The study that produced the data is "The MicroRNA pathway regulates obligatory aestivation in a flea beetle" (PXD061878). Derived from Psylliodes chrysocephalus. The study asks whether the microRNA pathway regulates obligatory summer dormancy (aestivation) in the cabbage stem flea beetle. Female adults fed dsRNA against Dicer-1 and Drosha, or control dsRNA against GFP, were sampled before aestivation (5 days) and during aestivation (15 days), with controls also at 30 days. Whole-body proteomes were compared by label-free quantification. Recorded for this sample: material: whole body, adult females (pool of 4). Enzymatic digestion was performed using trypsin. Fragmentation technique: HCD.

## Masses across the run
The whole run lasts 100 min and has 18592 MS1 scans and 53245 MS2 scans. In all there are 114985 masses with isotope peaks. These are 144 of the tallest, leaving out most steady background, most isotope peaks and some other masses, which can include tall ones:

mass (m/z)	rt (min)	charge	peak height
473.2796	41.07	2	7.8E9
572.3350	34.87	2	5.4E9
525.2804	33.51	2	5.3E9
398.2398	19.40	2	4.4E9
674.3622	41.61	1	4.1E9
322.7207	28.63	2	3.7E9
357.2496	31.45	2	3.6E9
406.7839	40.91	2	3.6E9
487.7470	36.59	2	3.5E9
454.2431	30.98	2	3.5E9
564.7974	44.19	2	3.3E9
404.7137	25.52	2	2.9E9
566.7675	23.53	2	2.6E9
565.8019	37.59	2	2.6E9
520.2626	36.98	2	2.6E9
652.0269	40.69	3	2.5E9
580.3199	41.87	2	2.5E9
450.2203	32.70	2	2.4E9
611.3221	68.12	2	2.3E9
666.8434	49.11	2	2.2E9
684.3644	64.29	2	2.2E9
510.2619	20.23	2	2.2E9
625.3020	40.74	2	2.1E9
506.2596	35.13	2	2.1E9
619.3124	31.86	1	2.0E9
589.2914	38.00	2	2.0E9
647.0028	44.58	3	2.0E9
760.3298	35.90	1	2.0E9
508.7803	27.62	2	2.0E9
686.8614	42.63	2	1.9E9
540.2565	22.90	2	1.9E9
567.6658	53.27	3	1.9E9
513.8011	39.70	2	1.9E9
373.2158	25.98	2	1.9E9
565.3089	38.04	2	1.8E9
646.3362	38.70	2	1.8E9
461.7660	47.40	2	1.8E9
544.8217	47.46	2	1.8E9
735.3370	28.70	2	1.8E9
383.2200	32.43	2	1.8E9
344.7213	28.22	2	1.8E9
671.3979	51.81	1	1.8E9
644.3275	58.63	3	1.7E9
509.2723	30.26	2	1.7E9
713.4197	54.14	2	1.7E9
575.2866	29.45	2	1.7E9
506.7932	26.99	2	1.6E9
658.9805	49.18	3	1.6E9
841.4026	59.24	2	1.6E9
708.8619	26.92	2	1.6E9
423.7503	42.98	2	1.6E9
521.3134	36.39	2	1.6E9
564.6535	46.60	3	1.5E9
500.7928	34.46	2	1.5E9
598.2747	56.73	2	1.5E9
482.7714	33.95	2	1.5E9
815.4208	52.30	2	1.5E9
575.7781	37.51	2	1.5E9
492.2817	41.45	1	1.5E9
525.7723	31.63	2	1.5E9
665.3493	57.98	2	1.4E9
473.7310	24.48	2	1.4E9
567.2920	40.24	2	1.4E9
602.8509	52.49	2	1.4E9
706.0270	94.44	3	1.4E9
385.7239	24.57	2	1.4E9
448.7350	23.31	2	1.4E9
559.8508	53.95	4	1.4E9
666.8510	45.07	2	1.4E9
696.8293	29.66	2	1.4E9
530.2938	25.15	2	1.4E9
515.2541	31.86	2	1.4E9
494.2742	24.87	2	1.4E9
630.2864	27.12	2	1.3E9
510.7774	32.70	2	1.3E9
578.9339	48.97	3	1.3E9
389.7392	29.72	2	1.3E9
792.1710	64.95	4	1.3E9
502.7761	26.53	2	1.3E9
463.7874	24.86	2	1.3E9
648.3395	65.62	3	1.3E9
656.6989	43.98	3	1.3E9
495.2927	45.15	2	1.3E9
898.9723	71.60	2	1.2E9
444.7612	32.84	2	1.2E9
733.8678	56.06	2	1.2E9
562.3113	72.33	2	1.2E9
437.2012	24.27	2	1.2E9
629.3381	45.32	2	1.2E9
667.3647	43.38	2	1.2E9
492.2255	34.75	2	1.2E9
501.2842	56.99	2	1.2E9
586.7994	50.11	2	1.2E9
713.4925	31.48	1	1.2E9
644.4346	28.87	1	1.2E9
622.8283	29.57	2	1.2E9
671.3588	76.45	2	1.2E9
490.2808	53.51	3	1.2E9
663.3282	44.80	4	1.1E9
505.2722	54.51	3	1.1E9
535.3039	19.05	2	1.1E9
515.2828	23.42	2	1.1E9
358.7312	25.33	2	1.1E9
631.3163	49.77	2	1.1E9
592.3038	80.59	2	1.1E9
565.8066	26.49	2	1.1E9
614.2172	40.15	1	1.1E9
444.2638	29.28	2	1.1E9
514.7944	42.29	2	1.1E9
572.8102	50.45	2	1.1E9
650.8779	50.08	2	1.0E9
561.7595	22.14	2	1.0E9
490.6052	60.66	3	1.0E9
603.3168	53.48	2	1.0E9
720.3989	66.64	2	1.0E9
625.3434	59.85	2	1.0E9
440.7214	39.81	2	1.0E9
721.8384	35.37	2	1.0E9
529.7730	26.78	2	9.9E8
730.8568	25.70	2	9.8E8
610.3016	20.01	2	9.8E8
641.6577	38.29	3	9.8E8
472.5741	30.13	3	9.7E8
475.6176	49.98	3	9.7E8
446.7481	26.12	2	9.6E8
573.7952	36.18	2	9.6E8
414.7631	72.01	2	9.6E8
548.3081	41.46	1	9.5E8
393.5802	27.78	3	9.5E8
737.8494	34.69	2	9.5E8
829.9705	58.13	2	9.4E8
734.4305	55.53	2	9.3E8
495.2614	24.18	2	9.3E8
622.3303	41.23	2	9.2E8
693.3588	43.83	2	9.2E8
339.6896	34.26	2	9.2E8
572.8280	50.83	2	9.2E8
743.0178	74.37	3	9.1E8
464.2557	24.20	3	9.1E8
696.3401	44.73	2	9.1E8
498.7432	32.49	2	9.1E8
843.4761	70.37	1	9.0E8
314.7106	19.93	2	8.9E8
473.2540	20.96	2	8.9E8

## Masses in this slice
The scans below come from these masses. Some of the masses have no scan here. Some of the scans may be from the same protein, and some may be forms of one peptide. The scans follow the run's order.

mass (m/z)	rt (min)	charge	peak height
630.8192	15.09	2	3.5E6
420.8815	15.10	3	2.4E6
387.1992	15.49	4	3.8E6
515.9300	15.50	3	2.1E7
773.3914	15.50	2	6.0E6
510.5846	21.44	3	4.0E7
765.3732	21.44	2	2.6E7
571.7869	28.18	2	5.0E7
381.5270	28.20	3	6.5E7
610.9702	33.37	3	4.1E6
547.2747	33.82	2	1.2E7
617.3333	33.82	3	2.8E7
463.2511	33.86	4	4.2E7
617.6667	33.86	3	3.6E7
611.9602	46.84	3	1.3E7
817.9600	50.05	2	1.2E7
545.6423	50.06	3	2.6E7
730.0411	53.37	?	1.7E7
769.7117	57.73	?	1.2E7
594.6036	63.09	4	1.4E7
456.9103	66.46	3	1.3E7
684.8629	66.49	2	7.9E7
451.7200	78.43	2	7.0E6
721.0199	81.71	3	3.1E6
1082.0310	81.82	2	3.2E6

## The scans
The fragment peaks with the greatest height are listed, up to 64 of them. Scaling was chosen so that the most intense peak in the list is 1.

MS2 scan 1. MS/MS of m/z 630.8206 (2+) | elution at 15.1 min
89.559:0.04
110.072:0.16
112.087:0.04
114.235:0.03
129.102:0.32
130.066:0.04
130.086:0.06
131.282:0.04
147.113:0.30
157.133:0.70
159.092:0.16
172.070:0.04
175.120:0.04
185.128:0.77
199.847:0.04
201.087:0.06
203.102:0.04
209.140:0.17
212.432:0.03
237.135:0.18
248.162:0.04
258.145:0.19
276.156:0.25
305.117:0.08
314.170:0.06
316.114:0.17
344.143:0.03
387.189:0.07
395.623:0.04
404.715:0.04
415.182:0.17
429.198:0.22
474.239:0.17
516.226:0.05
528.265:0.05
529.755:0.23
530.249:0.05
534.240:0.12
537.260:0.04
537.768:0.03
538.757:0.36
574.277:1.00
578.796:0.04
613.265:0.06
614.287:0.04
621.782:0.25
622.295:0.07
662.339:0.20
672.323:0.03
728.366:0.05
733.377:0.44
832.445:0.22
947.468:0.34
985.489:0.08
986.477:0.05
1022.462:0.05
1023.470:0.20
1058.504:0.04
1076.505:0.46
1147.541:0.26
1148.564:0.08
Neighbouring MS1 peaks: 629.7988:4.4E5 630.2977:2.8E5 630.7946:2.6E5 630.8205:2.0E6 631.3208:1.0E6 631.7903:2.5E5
Peptide matches:
* IAEDVAKEEEK	0.99
Protein: Ferritin (PSYICH_LOCUS2826, A0A9P0CJ53)
Fragment matches: y1-H2O+ at 129.102; y1-NH3+ at 130.086; y1+ at 147.113; a2+ at 157.133; b2+ at 185.128; internal AE at 201.087; y2-H2O+ at 258.145; y2+ at 276.156; b3+ at 314.170; internal AED at 316.114; internal EDV at 344.143; y3-H2O+ at 387.189; internal AEDV at 415.182; b4+ at 429.198; y8++ at 474.239; y4-H2O+ at 516.226; b5+ at 528.265; y9-H2O++ at 529.755; y9-NH3++ at 530.249; y4+ at 534.240; y9++ at 538.757; y10++ at 574.277; y5+ at 662.339; y6+ at 733.377; y7+ at 832.445; y8+ at 947.468; b9+ at 985.489; y9-H2O+ at 1058.504; y9+ at 1076.505; y10+ at 1147.541

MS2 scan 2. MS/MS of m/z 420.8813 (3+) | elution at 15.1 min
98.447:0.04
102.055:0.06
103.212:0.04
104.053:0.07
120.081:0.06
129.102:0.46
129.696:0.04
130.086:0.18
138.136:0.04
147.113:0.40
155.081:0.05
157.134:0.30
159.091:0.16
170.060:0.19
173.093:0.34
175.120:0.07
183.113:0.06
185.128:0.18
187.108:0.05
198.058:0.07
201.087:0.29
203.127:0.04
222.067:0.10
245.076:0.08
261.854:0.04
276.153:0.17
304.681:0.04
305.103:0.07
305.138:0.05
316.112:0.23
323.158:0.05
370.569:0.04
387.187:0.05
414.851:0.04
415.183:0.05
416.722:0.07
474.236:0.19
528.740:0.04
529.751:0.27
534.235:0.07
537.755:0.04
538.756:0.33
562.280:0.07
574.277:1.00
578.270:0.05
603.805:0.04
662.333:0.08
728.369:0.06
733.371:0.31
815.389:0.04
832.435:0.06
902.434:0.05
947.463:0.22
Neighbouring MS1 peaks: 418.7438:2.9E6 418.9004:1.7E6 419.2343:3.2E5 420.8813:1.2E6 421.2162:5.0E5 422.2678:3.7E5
Same neutral mass as scan 1, at another charge and at about the same time. Recurring here: scan 1's y4+, y5+, y6+, y7+, y8+, y8++, y9++ and y10++.
Peptide matches:
* IAEDVAKEEEK	0.99
Protein: Ferritin (PSYICH_LOCUS2826, A0A9P0CJ53)
Fragment matches: Imm-E at 102.055; y1-H2O+ at 129.102; y1-NH3+ at 130.086; y1+ at 147.113; a2+ at 157.134; internal AE-CO at 173.093; b2+ at 185.128; internal AE at 201.087; internal ED at 245.076; y2+ at 276.153; internal AED at 316.112; y5-NH3++ at 323.158; y3-H2O+ at 387.187; internal AEDV at 415.183; y7++ at 416.722; y8++ at 474.236; y9-H2O++ at 529.751; y4+ at 534.235; y9++ at 538.756; y10++ at 574.277; y5+ at 662.333; y6+ at 733.371; y7+ at 832.435; y8+ at 947.463

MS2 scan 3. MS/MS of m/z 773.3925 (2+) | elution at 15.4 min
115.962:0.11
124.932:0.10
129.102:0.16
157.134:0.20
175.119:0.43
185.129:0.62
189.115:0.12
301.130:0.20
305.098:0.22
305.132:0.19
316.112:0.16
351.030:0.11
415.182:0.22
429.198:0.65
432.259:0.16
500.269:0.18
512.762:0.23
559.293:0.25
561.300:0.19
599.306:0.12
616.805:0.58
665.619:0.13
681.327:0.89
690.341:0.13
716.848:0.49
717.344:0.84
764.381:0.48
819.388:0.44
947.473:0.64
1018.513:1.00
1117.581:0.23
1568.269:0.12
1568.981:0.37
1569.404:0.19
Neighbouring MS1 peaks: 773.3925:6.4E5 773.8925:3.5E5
Compared with scan 1, the neutral mass is about 285.14 Da heavier. Shared peaks include scan 1's b2+ and b4+. Moved by the same mass: that scan's b3+ to 599.306 (b6+ here), y1+ to 432.259 (y3+ here), y2+ to 561.300 (y4+ here), y4+ to 819.388 (y6+ here), y5+ to 947.473 (y7+ here).
Peptide matches:
* IAEDVAKEEEKER	0.99
Protein: Ferritin (PSYICH_LOCUS2826, A0A9P0CJ53)
Fragment matches: a2+ at 157.134; y1+ at 175.119; b2+ at 185.129; internal AED at 316.112; internal AEDV at 415.182; b4+ at 429.198; y3+ at 432.259; y9++ at 559.293; y4+ at 561.300; b6+ at 599.306; y10++ at 616.805; y11++ at 681.327; y5+ at 690.341; y12++ at 716.848; y12++ iso1 at 717.344; p-H2O++ at 764.381; y6+ at 819.388; y7+ at 947.473; y8+ at 1018.513; y9+ at 1117.581

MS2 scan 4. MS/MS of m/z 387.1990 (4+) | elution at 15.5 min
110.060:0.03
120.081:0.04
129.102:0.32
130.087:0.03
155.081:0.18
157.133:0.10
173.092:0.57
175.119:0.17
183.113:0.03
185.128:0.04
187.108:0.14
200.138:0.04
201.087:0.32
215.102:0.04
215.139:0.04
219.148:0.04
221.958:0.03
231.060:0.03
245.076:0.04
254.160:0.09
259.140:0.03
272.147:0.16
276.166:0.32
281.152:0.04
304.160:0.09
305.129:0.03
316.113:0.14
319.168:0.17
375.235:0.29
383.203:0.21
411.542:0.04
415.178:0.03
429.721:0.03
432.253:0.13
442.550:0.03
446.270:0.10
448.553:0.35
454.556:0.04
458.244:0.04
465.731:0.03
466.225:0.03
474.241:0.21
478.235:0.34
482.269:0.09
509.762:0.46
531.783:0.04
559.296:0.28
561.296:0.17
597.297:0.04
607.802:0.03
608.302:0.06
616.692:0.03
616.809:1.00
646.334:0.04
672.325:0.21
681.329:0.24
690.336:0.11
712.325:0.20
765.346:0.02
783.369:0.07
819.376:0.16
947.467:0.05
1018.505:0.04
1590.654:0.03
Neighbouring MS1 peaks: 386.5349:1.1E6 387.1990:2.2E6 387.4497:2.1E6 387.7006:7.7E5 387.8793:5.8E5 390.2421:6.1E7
Same neutral mass as scan 3, at another charge and at about the same time. Shared peaks include scan 3's y4+, y5+, y6+, y7+, y8+, y9++, y10++ and y11++.
Peptide matches:
* IAEDVAKEEEKER	0.99
Protein: Ferritin (PSYICH_LOCUS2826, A0A9P0CJ53)
Fragment matches: a2+ at 157.133; internal AE-CO at 173.092; y1+ at 175.119; b2+ at 185.128; internal DV-CO at 187.108; internal AK at 200.138; internal AE at 201.087; internal DV at 215.102; internal ED at 245.076; y4-H2O++ at 272.147; y4++ at 281.152; y2+ at 304.160; internal AED at 316.113; y10+++ at 411.542; internal AEDV at 415.178; y3+ at 432.253; y11+++ at 454.556; y7-NH3++ at 465.731; y7++ at 474.241; y12+++ at 478.235; y8++ at 509.762; y9++ at 559.296; y4+ at 561.296; y10-H2O++ at 607.802; y10-NH3++ at 608.302; y10++ at 616.809; y5-H2O+ at 672.325; y11++ at 681.329; y5+ at 690.336; y6+ at 819.376; y7+ at 947.467; y8+ at 1018.505
Looks chimeric with: RPEVDDAVTR (3+, m/z 386.53): b2+ at 254.160; y2+ at 276.166; y3+ at 375.235; b3+ at 383.203; y4+ at 446.270; b4+ at 482.269; b5+ at 597.297; b6+ at 712.325

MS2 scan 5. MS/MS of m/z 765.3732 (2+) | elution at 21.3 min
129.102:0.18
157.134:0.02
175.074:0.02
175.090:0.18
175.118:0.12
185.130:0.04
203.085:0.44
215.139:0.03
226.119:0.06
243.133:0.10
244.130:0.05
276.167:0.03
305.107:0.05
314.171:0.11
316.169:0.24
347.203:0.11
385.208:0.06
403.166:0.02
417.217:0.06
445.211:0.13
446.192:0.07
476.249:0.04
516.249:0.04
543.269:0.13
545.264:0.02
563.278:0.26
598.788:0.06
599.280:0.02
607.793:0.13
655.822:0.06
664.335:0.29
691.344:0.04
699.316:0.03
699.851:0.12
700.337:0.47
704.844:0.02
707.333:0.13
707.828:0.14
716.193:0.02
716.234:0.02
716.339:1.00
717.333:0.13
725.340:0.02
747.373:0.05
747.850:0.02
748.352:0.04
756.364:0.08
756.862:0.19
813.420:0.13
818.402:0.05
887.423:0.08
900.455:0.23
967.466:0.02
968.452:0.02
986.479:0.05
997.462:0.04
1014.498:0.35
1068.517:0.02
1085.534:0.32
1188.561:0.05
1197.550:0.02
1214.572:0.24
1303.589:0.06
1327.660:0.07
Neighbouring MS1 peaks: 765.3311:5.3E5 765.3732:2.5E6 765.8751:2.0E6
Peptide matches:
* MALEANSIHSEATR	0.99
Protein: Ferritin (PSYICH_LOCUS2826, A0A9P0CJ53)
Fragment matches: internal AL-CO at 157.134; a2+ at 175.090; y1+ at 175.118; internal AL at 185.130; b2+ at 203.085; internal LE-CO at 215.139; internal LE at 243.133; y2+ at 276.167; internal ALE at 314.171; b3+ at 316.169; y3+ at 347.203; internal ALEA at 385.208; a4+ at 417.217; b4+ at 445.211; y4+ at 476.249; b5+ at 516.249; y10++ at 543.269; y5-H2O+ at 545.264; y5+ at 563.278; y11-H2O++ at 598.788; y11-NH3++ at 599.280; y11++ at 607.793; y12-NH3++ at 655.822; y12++ at 664.335; y13-NH3++ at 691.344; b7-H2O+ at 699.316; y13++ at 699.851; y6+ at 700.337; p-H2O++ at 756.364; p-NH3++ at 756.862; y7+ at 813.420; y8+ at 900.455; b9+ at 967.466; y9-NH3+ at 997.462; y9+ at 1014.498; y10+ at 1085.534; y11-NH3+ at 1197.550; y11+ at 1214.572; y12+ at 1327.660

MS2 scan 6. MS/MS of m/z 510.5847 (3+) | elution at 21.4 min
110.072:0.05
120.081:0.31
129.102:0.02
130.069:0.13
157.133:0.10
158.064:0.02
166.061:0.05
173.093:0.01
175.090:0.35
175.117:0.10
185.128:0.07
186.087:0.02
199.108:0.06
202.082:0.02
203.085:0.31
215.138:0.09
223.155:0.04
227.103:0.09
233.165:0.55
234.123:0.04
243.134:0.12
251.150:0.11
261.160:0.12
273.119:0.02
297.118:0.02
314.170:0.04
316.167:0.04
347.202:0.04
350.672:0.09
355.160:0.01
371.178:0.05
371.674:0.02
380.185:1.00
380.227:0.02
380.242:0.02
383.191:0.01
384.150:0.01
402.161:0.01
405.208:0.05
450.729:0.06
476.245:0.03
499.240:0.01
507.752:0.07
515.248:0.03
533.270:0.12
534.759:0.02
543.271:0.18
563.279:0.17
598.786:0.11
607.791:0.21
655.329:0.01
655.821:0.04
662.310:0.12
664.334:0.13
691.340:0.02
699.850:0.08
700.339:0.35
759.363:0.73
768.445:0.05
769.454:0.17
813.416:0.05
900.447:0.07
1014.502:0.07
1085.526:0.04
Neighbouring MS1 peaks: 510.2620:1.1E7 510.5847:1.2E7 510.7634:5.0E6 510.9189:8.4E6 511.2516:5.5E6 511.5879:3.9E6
The same neutral mass as scan 5, in a different charge state and at about the same time. Recurring here: scan 5's y7+, y8+, y9+, y10+, y10++, y11++, y12++ and y13++.
Peptide matches:
* MALEANSIHSEATR	0.99
Protein: Ferritin (PSYICH_LOCUS2826, A0A9P0CJ53)
Fragment matches: Imm-H at 110.072; a2+ at 175.090; y1+ at 175.117; b2+ at 203.085; internal ANS at 273.119; internal ALE at 314.170; b3+ at 316.167; y3+ at 347.202; y6++ at 350.672; internal EANS at 402.161; y8++ at 450.729; y4+ at 476.245; y9-NH3++ at 499.240; y9++ at 507.752; y10-NH3++ at 534.759; y10++ at 543.271; y5+ at 563.279; y11-H2O++ at 598.786; y11++ at 607.791; y12-H2O++ at 655.329; y12-NH3++ at 655.821; y12++ at 664.334; y13-NH3++ at 691.340; y13++ at 699.850; y6+ at 700.339; y7+ at 813.416; y8+ at 900.447; y9+ at 1014.502; y10+ at 1085.526

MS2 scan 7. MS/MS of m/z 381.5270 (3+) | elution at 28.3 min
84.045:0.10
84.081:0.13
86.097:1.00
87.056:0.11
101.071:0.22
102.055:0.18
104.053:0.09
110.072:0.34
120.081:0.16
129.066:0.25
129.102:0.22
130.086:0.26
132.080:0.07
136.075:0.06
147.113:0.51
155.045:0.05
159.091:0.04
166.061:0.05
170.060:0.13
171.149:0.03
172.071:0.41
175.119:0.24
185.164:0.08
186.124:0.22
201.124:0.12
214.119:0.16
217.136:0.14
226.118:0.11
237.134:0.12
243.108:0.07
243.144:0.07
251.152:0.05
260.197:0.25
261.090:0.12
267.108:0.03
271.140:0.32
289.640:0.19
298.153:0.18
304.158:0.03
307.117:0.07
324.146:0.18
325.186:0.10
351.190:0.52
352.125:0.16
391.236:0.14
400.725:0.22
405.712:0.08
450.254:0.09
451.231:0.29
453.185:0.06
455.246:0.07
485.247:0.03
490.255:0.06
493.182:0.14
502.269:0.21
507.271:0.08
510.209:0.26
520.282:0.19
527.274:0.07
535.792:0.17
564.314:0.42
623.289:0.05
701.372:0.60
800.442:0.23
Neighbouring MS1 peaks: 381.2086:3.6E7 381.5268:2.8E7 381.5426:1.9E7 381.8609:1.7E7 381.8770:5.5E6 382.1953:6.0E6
Peptide matches:
* WHEGIEMIK	0.99
Protein: Ferritin (PSYICH_LOCUS2826, A0A9P0CJ53)
Fragment matches: Imm-E-H2O at 84.045; Imm-K-NH3 at 84.081; Imm-L/I at 86.097; Imm-E at 102.055; Imm-M at 104.053; Imm-H at 110.072; y1-H2O+ at 129.102; y1-NH3+ at 130.086; y1+ at 147.113; Imm-W at 159.091; y2+ at 260.197; b2+ at 324.146; y3+ at 391.236; b3+ at 453.185; y4-H2O+ at 502.269; b4+ at 510.209; y4+ at 520.282; b5+ at 623.289
Looks chimeric with: AGNVVHLFER (3+, m/z 381.21): b2+ at 129.066; y1+ at 175.119; b3+ at 243.108; y3+ at 451.231; y4+ at 564.314; y5+ at 701.372; y6+ at 800.442

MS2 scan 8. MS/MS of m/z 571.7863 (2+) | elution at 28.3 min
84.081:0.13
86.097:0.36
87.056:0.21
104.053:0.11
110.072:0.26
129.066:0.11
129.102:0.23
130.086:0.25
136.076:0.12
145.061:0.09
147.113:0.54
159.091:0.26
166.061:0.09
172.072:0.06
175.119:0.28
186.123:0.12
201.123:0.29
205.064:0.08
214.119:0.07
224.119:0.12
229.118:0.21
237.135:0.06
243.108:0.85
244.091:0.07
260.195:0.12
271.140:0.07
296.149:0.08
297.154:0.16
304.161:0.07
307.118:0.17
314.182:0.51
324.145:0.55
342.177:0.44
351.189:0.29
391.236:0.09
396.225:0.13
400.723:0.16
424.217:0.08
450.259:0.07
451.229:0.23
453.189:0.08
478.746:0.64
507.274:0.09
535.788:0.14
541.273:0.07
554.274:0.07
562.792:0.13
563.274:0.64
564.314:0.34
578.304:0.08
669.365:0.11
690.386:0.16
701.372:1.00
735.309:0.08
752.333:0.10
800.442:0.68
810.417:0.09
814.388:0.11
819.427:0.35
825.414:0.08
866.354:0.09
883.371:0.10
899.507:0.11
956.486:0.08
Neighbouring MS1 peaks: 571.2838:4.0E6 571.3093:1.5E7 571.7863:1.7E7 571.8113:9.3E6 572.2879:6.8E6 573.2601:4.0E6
The same neutral mass as scan 7, at another charge and at about the same time. Recurring here: that scan's b2+, b3+, y1+, y2+ and y3+.
Peptide matches:
* WHEGIEMIK	0.99
Protein: Ferritin (PSYICH_LOCUS2826, A0A9P0CJ53)
Fragment matches: Imm-K-NH3 at 84.081; Imm-L/I at 86.097; Imm-M at 104.053; Imm-H at 110.072; y1-H2O+ at 129.102; y1-NH3+ at 130.086; y1+ at 147.113; Imm-W at 159.091; y2+ at 260.195; a2+ at 296.149; b2+ at 324.145; y3+ at 391.236; b3+ at 453.189; y8++ at 478.746; p-NH3++ at 563.274; y6+ at 690.386; b6+ at 752.333; y7+ at 819.427; b7+ at 883.371; y8+ at 956.486
Looks chimeric with: AGNVVHLFER (2+, m/z 571.31): b2+ at 129.066; y1+ at 175.119; b3+ at 243.108; y2+ at 304.161; b4+ at 342.177; y3+ at 451.229; y4+ at 564.314; b6+ at 578.304; y5+ at 701.372; y6+ at 800.442; y7+ at 899.507

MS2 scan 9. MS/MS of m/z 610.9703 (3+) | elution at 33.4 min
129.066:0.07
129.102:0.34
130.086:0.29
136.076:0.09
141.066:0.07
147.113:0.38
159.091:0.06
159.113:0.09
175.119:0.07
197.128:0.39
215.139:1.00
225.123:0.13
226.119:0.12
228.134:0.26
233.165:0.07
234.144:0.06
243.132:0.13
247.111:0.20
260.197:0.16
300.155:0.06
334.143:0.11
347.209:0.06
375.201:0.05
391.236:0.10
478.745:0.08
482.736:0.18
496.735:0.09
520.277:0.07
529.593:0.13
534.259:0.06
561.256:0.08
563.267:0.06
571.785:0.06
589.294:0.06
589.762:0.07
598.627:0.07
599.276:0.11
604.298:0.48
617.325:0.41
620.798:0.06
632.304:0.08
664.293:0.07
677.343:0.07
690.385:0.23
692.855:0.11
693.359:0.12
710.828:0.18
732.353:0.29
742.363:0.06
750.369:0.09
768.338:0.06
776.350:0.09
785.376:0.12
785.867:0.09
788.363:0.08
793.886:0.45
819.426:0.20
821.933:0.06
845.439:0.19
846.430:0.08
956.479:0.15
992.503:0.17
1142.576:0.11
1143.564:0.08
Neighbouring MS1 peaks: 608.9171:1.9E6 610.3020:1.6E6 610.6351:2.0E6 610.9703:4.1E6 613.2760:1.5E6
Peptide matches:
* ELSDNKWHEGIEMIK via the M+2 peak	0.99
Protein: Ferritin (PSYICH_LOCUS2826, A0A9P0CJ53)
Fragment matches: y1-H2O+ at 129.102; y1-NH3+ at 130.086; y1+ at 147.113; Imm-W at 159.091; a2+ at 215.139; b2-H2O+ at 225.123; b2+ at 243.132; y2+ at 260.197; internal EGI at 300.155; y3+ at 391.236; y8++ at 478.745; b8-H2O++ at 496.735; y4+ at 520.277; y13+++ at 529.593; b9-H2O++ at 561.256; y9-NH3++ at 563.267; y9++ at 571.785; b10-H2O++ at 589.762; p-H2O+++ at 604.298; y6+ at 690.385; y11++ at 692.855; y11++ iso1 at 693.359; b12-H2O++ at 710.828; y12++ at 750.369; b13-H2O++ at 776.350; y13-NH3++ at 785.376; y13++ at 793.886; y7+ at 819.426; y8+ at 956.479; y9+ at 1142.576

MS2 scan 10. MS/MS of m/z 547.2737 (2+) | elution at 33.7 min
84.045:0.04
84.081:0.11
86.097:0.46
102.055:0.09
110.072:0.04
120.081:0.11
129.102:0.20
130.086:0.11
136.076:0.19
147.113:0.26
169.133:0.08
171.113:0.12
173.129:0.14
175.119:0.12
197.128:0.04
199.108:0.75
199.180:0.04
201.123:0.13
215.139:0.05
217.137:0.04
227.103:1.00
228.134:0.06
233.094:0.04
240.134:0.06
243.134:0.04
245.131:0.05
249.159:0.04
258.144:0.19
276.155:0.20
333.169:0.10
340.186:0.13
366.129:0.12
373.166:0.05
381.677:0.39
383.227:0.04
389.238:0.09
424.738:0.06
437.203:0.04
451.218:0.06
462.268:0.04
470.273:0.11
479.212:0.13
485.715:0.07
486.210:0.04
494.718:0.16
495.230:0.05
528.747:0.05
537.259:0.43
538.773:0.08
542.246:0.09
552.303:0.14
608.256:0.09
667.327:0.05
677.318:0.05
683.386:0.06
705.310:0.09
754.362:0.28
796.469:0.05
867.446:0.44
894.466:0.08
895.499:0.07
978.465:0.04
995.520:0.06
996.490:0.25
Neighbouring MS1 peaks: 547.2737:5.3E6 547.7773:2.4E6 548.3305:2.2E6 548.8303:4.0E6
Peptide matches:
* PEISDYIEK	0.99
Protein: Ferritin (PSYICH_LOCUS2826, A0A9P0CJ53)
Fragment matches: Imm-E-H2O at 84.045; Imm-K-NH3 at 84.081; Imm-L/I at 86.097; Imm-E at 102.055; y1-H2O+ at 129.102; y1-NH3+ at 130.086; Imm-Y at 136.076; y1+ at 147.113; internal IS-CO at 173.129; a2+ at 199.108; internal IS at 201.123; internal EI-CO at 215.139; b2+ at 227.103; internal EI at 243.134; y2-H2O+ at 258.144; y2+ at 276.155; b3+ at 340.186; internal SDY at 366.129; y3+ at 389.238; internal ISDY at 479.212; b5+ at 542.246; y4+ at 552.303; y5+ at 667.327; a6+ at 677.318; b6+ at 705.310; y6+ at 754.362; y7+ at 867.446; y8+ at 996.490

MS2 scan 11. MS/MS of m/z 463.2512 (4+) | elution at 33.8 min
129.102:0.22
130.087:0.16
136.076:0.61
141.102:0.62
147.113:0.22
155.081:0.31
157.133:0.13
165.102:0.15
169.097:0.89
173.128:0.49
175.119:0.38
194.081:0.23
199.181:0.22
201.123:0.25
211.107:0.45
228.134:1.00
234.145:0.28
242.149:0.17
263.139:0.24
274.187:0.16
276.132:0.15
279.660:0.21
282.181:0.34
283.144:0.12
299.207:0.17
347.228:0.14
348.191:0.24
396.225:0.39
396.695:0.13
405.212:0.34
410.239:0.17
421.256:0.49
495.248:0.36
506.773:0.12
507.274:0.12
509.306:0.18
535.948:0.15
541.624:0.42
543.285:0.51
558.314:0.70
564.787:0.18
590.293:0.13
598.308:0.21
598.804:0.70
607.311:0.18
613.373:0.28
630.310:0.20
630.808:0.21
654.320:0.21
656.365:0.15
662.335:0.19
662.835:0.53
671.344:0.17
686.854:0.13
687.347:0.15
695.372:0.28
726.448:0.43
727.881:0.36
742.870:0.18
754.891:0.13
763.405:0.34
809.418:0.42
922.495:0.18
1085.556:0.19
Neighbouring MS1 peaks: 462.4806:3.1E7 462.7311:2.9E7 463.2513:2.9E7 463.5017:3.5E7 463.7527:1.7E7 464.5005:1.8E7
Peptide matches:
* VQPALQQYINHHFVR	0.99
Protein: Ferritin (PSYICH_LOCUS2826, A0A9P0CJ53)
Fragment matches: Imm-Y at 136.076; internal PA-CO at 141.102; internal PA at 169.097; y1+ at 175.119; b2-NH3+ at 211.107; b2+ at 228.134; internal LQ at 242.149; y2+ at 274.187; y4++ at 279.660; internal PAL at 282.181; y5++ at 348.191; b4+ at 396.225; y6-NH3++ at 396.695; y6++ at 405.212; internal QPAL at 410.239; y3+ at 421.256; b5+ at 509.306; y13+++ at 541.624; y8++ at 543.285; y4+ at 558.314; y9-NH3++ at 598.804; y9++ at 607.311; y10-NH3++ at 662.835; y10++ at 671.344; y5+ at 695.372; y11++ at 727.881; y12-NH3++ at 754.891; y12++ at 763.405; y6+ at 809.418; y7+ at 922.495; y8+ at 1085.556

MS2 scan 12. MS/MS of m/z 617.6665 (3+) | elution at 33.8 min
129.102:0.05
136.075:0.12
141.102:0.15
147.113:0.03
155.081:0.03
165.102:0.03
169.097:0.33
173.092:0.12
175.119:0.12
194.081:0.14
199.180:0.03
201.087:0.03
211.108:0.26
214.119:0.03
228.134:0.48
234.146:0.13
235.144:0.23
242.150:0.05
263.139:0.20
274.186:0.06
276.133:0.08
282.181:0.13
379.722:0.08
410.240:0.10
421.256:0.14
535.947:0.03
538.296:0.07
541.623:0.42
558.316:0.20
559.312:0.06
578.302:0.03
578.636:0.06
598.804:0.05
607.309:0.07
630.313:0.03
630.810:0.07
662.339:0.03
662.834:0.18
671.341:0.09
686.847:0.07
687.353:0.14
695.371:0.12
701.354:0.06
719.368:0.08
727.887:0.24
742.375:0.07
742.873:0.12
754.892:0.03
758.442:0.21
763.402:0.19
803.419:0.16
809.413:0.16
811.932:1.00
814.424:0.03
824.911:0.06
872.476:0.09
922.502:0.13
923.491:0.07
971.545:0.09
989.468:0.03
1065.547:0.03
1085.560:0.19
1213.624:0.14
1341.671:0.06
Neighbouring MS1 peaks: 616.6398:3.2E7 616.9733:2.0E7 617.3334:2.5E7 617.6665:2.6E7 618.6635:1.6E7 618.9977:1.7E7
Peptide matches:
* VQPALQQYINHHFVR via the M+1 peak	0.99
Protein: Ferritin (PSYICH_LOCUS2826, A0A9P0CJ53)
Fragment matches: Imm-Y at 136.075; internal PA-CO at 141.102; internal PA at 169.097; y1+ at 175.119; b2-NH3+ at 211.108; b2+ at 228.134; internal LQ at 242.150; y2+ at 274.186; internal PAL at 282.181; internal QPAL at 410.240; y3+ at 421.256; internal PALQQ at 538.296; y13+++ at 541.623; y4+ at 558.316; y9-NH3++ at 598.804; y9++ at 607.309; y10-NH3++ at 662.834; y10++ at 671.341; y5+ at 695.371; y11-NH3++ at 719.368; y11++ at 727.887; y12-NH3++ at 754.892; y12++ at 763.402; y13-NH3++ at 803.419; y6+ at 809.413; y13++ at 811.932; y7+ at 922.502; y8+ at 1085.560; y9+ at 1213.624; y10+ at 1341.671

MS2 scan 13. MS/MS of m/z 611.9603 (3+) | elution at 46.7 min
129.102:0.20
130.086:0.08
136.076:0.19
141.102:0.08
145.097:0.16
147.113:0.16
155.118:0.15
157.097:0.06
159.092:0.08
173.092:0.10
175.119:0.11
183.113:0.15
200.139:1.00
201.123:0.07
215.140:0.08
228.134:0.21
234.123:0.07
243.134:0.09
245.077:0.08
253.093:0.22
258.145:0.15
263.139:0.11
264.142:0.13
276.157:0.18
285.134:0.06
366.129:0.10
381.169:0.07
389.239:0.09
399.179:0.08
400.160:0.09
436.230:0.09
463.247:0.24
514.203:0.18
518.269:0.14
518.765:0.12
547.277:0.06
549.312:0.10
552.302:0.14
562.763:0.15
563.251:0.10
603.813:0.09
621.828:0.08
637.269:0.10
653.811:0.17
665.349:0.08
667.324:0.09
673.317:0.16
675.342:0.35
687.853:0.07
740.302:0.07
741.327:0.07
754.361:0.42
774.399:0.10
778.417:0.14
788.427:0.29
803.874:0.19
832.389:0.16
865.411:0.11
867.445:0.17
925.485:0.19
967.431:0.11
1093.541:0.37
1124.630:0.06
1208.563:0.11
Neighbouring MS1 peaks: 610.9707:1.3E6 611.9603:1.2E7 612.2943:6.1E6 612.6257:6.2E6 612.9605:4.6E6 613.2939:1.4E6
Compared with scan 10, this peptide measures about 740.33 Da heavier. Recurring here: that scan's y1+, y2+, y3+, y4+, y5+, y6+ and y7+. Moved by the same mass: scan 10's b2+ to 967.431 (b8+ here).
Peptide matches:
* NINFHDPEISDYIEK	0.99
Protein: Ferritin (PSYICH_LOCUS2826, A0A9P0CJ53)
Fragment matches: y1-H2O+ at 129.102; y1-NH3+ at 130.086; Imm-Y at 136.076; y1+ at 147.113; internal IS-H2O at 183.113; a2+ at 200.139; internal IS at 201.123; internal EI-CO at 215.140; b2+ at 228.134; internal EI at 243.134; internal HD at 253.093; y2-H2O+ at 258.145; y2+ at 276.157; internal FH at 285.134; internal SDY at 366.129; y3+ at 389.239; internal NFH at 399.179; internal FHD at 400.160; internal NFHD at 514.203; y9++ at 547.277; y4+ at 552.302; y5+ at 667.324; y11++ at 673.317; b6+ at 741.327; y6+ at 754.361; y13++ at 803.874; y7+ at 867.445; b8+ at 967.431; y9+ at 1093.541; y10+ at 1208.563

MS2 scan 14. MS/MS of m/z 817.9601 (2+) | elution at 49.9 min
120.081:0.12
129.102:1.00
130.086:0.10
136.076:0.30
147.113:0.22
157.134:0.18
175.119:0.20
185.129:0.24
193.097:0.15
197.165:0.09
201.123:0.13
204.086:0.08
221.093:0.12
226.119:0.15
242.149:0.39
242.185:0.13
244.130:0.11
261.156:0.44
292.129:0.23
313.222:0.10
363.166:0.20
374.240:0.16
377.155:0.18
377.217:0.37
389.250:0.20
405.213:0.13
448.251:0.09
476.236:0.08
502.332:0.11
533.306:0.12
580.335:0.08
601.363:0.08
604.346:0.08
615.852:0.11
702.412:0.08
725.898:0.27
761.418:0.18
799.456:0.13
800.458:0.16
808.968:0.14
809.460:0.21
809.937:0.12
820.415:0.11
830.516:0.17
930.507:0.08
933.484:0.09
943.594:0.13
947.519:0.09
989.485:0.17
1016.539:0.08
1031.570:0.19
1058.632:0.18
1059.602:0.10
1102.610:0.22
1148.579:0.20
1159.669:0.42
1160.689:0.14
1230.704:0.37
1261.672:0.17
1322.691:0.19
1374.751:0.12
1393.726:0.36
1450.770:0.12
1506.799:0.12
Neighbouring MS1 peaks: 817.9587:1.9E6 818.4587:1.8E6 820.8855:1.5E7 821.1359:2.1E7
Peptide matches:
* KLAGYATDLTNLLNK	0.99
Protein: Ferritin (PSYICH_LOCUS2826, A0A9P0CJ53)
Fragment matches: y1-H2O+ at 129.102; y1-NH3+ at 130.086; Imm-Y at 136.076; y1+ at 147.113; internal LAG at 242.149; b2+ at 242.185; y2-NH3+ at 244.130; y2+ at 261.156; internal AGY at 292.129; b3+ at 313.222; internal AGYA at 363.166; y3+ at 374.240; internal LAGY at 405.213; b5+ at 533.306; y5+ at 601.363; b6+ at 604.346; y6+ at 702.412; b8+ at 820.415; b10-H2O+ at 1016.539; y9+ at 1031.570; y10+ at 1102.610; b11+ at 1148.579; b12+ at 1261.672; y12+ at 1322.691; b13+ at 1374.751; y13+ at 1393.726; y14+ at 1506.799

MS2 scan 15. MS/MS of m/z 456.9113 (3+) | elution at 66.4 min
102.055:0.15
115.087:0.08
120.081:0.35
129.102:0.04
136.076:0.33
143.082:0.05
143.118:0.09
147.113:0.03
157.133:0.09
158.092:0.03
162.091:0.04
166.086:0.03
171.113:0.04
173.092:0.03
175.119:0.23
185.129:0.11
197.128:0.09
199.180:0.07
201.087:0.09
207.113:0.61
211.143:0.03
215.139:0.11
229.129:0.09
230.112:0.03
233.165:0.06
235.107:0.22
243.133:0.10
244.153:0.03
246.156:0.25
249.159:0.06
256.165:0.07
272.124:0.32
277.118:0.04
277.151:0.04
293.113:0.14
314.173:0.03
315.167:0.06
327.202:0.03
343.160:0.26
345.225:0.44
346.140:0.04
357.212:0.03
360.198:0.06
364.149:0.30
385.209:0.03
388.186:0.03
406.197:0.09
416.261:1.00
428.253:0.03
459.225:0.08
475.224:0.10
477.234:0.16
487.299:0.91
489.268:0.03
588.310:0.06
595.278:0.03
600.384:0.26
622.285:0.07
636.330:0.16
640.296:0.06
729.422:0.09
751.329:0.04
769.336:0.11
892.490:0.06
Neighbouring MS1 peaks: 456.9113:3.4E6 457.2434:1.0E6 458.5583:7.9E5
Peptide matches:
* SFELYELAAVAR	0.99
Protein: Ferritin (PSYICH_LOCUS2826, A0A9P0CJ53)
Fragment matches: Imm-E at 102.055; internal AA-CO at 115.087; Imm-F at 120.081; Imm-Y at 136.076; internal AA at 143.082; internal AV-CO at 143.118; internal LA-CO at 157.133; y1-NH3+ at 158.092; internal AV at 171.113; y1+ at 175.119; internal LA at 185.129; a2+ at 207.113; internal EL-CO at 215.139; y2-NH3+ at 229.129; b2+ at 235.107; internal EL at 243.133; y5++ at 244.153; y2+ at 246.156; internal LAA at 256.165; internal FE at 277.118; internal YE at 293.113; internal ELA at 314.173; y3+ at 345.225; b3-H2O+ at 346.140; b3+ at 364.149; internal ELAA at 385.209; internal ELY-H2O at 388.186; internal ELY at 406.197; y4+ at 416.261; b4-H2O+ at 459.225; b4+ at 477.234; y5+ at 487.299; y6+ at 600.384; b5-H2O+ at 622.285; b5+ at 640.296; y7+ at 729.422; b6-H2O+ at 751.329; b6+ at 769.336; y8+ at 892.490

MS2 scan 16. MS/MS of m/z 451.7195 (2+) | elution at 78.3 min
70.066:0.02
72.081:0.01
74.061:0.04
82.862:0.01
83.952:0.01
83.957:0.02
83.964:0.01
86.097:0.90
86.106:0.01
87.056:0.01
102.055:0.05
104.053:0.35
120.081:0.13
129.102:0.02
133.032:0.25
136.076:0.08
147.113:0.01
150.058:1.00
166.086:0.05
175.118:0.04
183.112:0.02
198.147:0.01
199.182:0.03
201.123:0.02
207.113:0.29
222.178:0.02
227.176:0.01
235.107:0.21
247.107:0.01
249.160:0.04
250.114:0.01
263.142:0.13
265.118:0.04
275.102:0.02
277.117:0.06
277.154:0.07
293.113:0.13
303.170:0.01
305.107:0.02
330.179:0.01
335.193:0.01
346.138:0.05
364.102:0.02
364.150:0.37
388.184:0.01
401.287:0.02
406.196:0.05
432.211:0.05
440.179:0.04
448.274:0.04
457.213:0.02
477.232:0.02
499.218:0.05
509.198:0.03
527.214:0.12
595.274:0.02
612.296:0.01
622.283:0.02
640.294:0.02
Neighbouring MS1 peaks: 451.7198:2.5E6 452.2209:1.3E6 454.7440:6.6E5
Peptide matches:
* SFEYLLM	0.95
Protein: Ferritin (PSYICH_LOCUS2826, A0A9P0CJ53)
Fragment matches: Imm-L/I at 86.097; Imm-E at 102.055; Imm-M at 104.053; Imm-F at 120.081; Imm-Y at 136.076; y1+ at 150.058; internal LL-CO at 199.182; a2+ at 207.113; internal LL at 227.176; b2+ at 235.107; internal YL-CO at 249.160; y2+ at 263.142; internal EY-CO at 265.118; internal EY-H2O at 275.102; internal FE at 277.117; internal YL at 277.154; internal EY at 293.113; b3-H2O+ at 346.138; b3+ at 364.150; internal EYL-H2O at 388.184; internal EYL at 406.196; internal FEY at 440.179; a4+ at 499.218; b4-H2O+ at 509.198; b4+ at 527.214; b5-H2O+ at 622.283; b5+ at 640.294

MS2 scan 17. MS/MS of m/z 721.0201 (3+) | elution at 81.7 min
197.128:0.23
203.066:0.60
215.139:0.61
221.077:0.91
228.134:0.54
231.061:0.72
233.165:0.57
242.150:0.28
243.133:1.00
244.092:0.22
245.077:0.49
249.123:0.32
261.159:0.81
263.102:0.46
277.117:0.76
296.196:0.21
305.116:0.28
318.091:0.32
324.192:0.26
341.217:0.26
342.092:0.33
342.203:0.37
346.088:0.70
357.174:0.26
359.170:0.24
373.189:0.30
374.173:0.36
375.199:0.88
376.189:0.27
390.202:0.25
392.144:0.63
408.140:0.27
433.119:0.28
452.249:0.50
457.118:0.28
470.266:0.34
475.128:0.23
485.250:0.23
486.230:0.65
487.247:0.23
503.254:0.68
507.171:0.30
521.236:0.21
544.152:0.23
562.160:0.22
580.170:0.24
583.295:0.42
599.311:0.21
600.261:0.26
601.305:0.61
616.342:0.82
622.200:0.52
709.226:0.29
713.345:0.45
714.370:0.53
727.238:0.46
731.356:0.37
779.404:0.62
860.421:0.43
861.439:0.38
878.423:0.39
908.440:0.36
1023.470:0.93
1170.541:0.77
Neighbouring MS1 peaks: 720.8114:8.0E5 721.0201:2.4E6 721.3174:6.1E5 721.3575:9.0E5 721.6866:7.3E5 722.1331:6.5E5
Peptide matches:
* QDSSLSLFLFDEYLQNNK	0.99
Protein: Ferritin (PSYICH_LOCUS2826, A0A9P0CJ53)
Fragment matches: b2+ at 244.092; y2+ at 261.159; y3+ at 375.199; y6++ at 390.202; internal FDE at 392.144; internal DEY at 408.140; y4-NH3+ at 486.230; y4+ at 503.254; y5-NH3+ at 599.311; b6-H2O+ at 600.261; y5+ at 616.342; b7-H2O+ at 713.345; b7+ at 731.356; y6+ at 779.404; b8-H2O+ at 860.421; b8+ at 878.423; y7+ at 908.440; y8+ at 1023.470; y9+ at 1170.541

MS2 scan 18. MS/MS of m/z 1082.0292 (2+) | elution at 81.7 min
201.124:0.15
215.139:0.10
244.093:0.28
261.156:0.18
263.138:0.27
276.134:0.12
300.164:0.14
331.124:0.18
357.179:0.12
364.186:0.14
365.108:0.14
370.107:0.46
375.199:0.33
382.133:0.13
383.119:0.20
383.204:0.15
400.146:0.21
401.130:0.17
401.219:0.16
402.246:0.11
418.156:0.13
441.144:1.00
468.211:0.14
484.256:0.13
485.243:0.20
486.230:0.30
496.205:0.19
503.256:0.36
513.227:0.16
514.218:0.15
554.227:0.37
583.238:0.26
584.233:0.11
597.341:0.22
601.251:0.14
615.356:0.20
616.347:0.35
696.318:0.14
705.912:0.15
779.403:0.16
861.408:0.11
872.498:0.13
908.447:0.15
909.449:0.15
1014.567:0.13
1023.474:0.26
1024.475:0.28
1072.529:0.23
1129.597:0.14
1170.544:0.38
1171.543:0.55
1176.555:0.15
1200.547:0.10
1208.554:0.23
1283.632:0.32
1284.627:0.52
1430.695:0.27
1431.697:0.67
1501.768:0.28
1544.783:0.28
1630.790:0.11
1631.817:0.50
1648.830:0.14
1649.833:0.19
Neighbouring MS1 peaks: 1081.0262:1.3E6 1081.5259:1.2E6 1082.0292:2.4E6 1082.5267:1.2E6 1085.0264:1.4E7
Peptide matches:
* QDSSLSLFLFDEYLQNNK via the M+2 peak	0.99
Protein: Ferritin (PSYICH_LOCUS2826, A0A9P0CJ53)
Fragment matches: b2+ at 244.093; y2+ at 261.156; b3+ at 331.124; y3+ at 375.199; b4-H2O+ at 400.146; b4-NH3+ at 401.130; b4+ at 418.156; y4-H2O+ at 485.243; y4-NH3+ at 486.230; y4+ at 503.256; b5-H2O+ at 513.227; b5-NH3+ at 514.218; b6-NH3+ at 601.251; y5+ at 616.347; y6+ at 779.403; b8-NH3+ at 861.408; y7+ at 908.447; y7+ iso1 at 909.449; y8+ at 1023.474; y8+ iso1 at 1024.475; y9+ at 1170.544; y9+ iso1 at 1171.543; y10+ at 1283.632; y10+ iso1 at 1284.627; y11+ at 1430.695; y11+ iso1 at 1431.697

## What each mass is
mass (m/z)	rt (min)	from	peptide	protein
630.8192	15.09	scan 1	IAEDVAKEEEK	Ferritin (A0A9P0CJ53)
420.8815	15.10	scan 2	IAEDVAKEEEK	Ferritin (A0A9P0CJ53)
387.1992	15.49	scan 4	IAEDVAKEEEKER	Ferritin (A0A9P0CJ53)
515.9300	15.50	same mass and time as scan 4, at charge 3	IAEDVAKEEEKER	Ferritin (A0A9P0CJ53)
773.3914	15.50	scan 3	IAEDVAKEEEKER	Ferritin (A0A9P0CJ53)
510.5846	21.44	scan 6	MALEANSIHSEATR	Ferritin (A0A9P0CJ53)
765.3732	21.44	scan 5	MALEANSIHSEATR	Ferritin (A0A9P0CJ53)
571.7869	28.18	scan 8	WHEGIEMIK	Ferritin (A0A9P0CJ53)
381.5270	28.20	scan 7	WHEGIEMIK	Ferritin (A0A9P0CJ53)
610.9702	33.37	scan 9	ELSDNKWHEGIEMIK via the M+2 peak	Ferritin (A0A9P0CJ53)
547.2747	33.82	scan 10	PEISDYIEK	Ferritin (A0A9P0CJ53)
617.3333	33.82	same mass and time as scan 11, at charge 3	VQPALQQYINHHFVR	Ferritin (A0A9P0CJ53)
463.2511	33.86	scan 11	VQPALQQYINHHFVR	Ferritin (A0A9P0CJ53)
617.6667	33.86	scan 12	VQPALQQYINHHFVR via the M+1 peak	Ferritin (A0A9P0CJ53)
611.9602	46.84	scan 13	NINFHDPEISDYIEK	Ferritin (A0A9P0CJ53)
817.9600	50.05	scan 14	KLAGYATDLTNLLNK	Ferritin (A0A9P0CJ53)
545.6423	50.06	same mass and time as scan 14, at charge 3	KLAGYATDLTNLLNK	Ferritin (A0A9P0CJ53)
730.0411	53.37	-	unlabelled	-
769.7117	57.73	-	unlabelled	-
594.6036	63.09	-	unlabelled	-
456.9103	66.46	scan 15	SFELYELAAVAR	Ferritin (A0A9P0CJ53)
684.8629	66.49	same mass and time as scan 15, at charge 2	SFELYELAAVAR	Ferritin (A0A9P0CJ53)
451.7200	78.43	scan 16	SFEYLLM	Ferritin (A0A9P0CJ53)
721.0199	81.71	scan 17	QDSSLSLFLFDEYLQNNK	Ferritin (A0A9P0CJ53)
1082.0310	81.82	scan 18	QDSSLSLFLFDEYLQNNK via the M+2 peak	Ferritin (A0A9P0CJ53)

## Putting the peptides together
- Scans 1, 2, 3, 4, 5, 6, 7, 8, 9, 10, 11, 12, 13, 14, 15, 16, 17 and 18: 12 peptides of Ferritin (PSYICH_LOCUS2826, A0A9P0CJ53). These scans cover residues 52-73, 93-107, 121-145, 153-166, 168-182 and 194-226 of its 228 residues.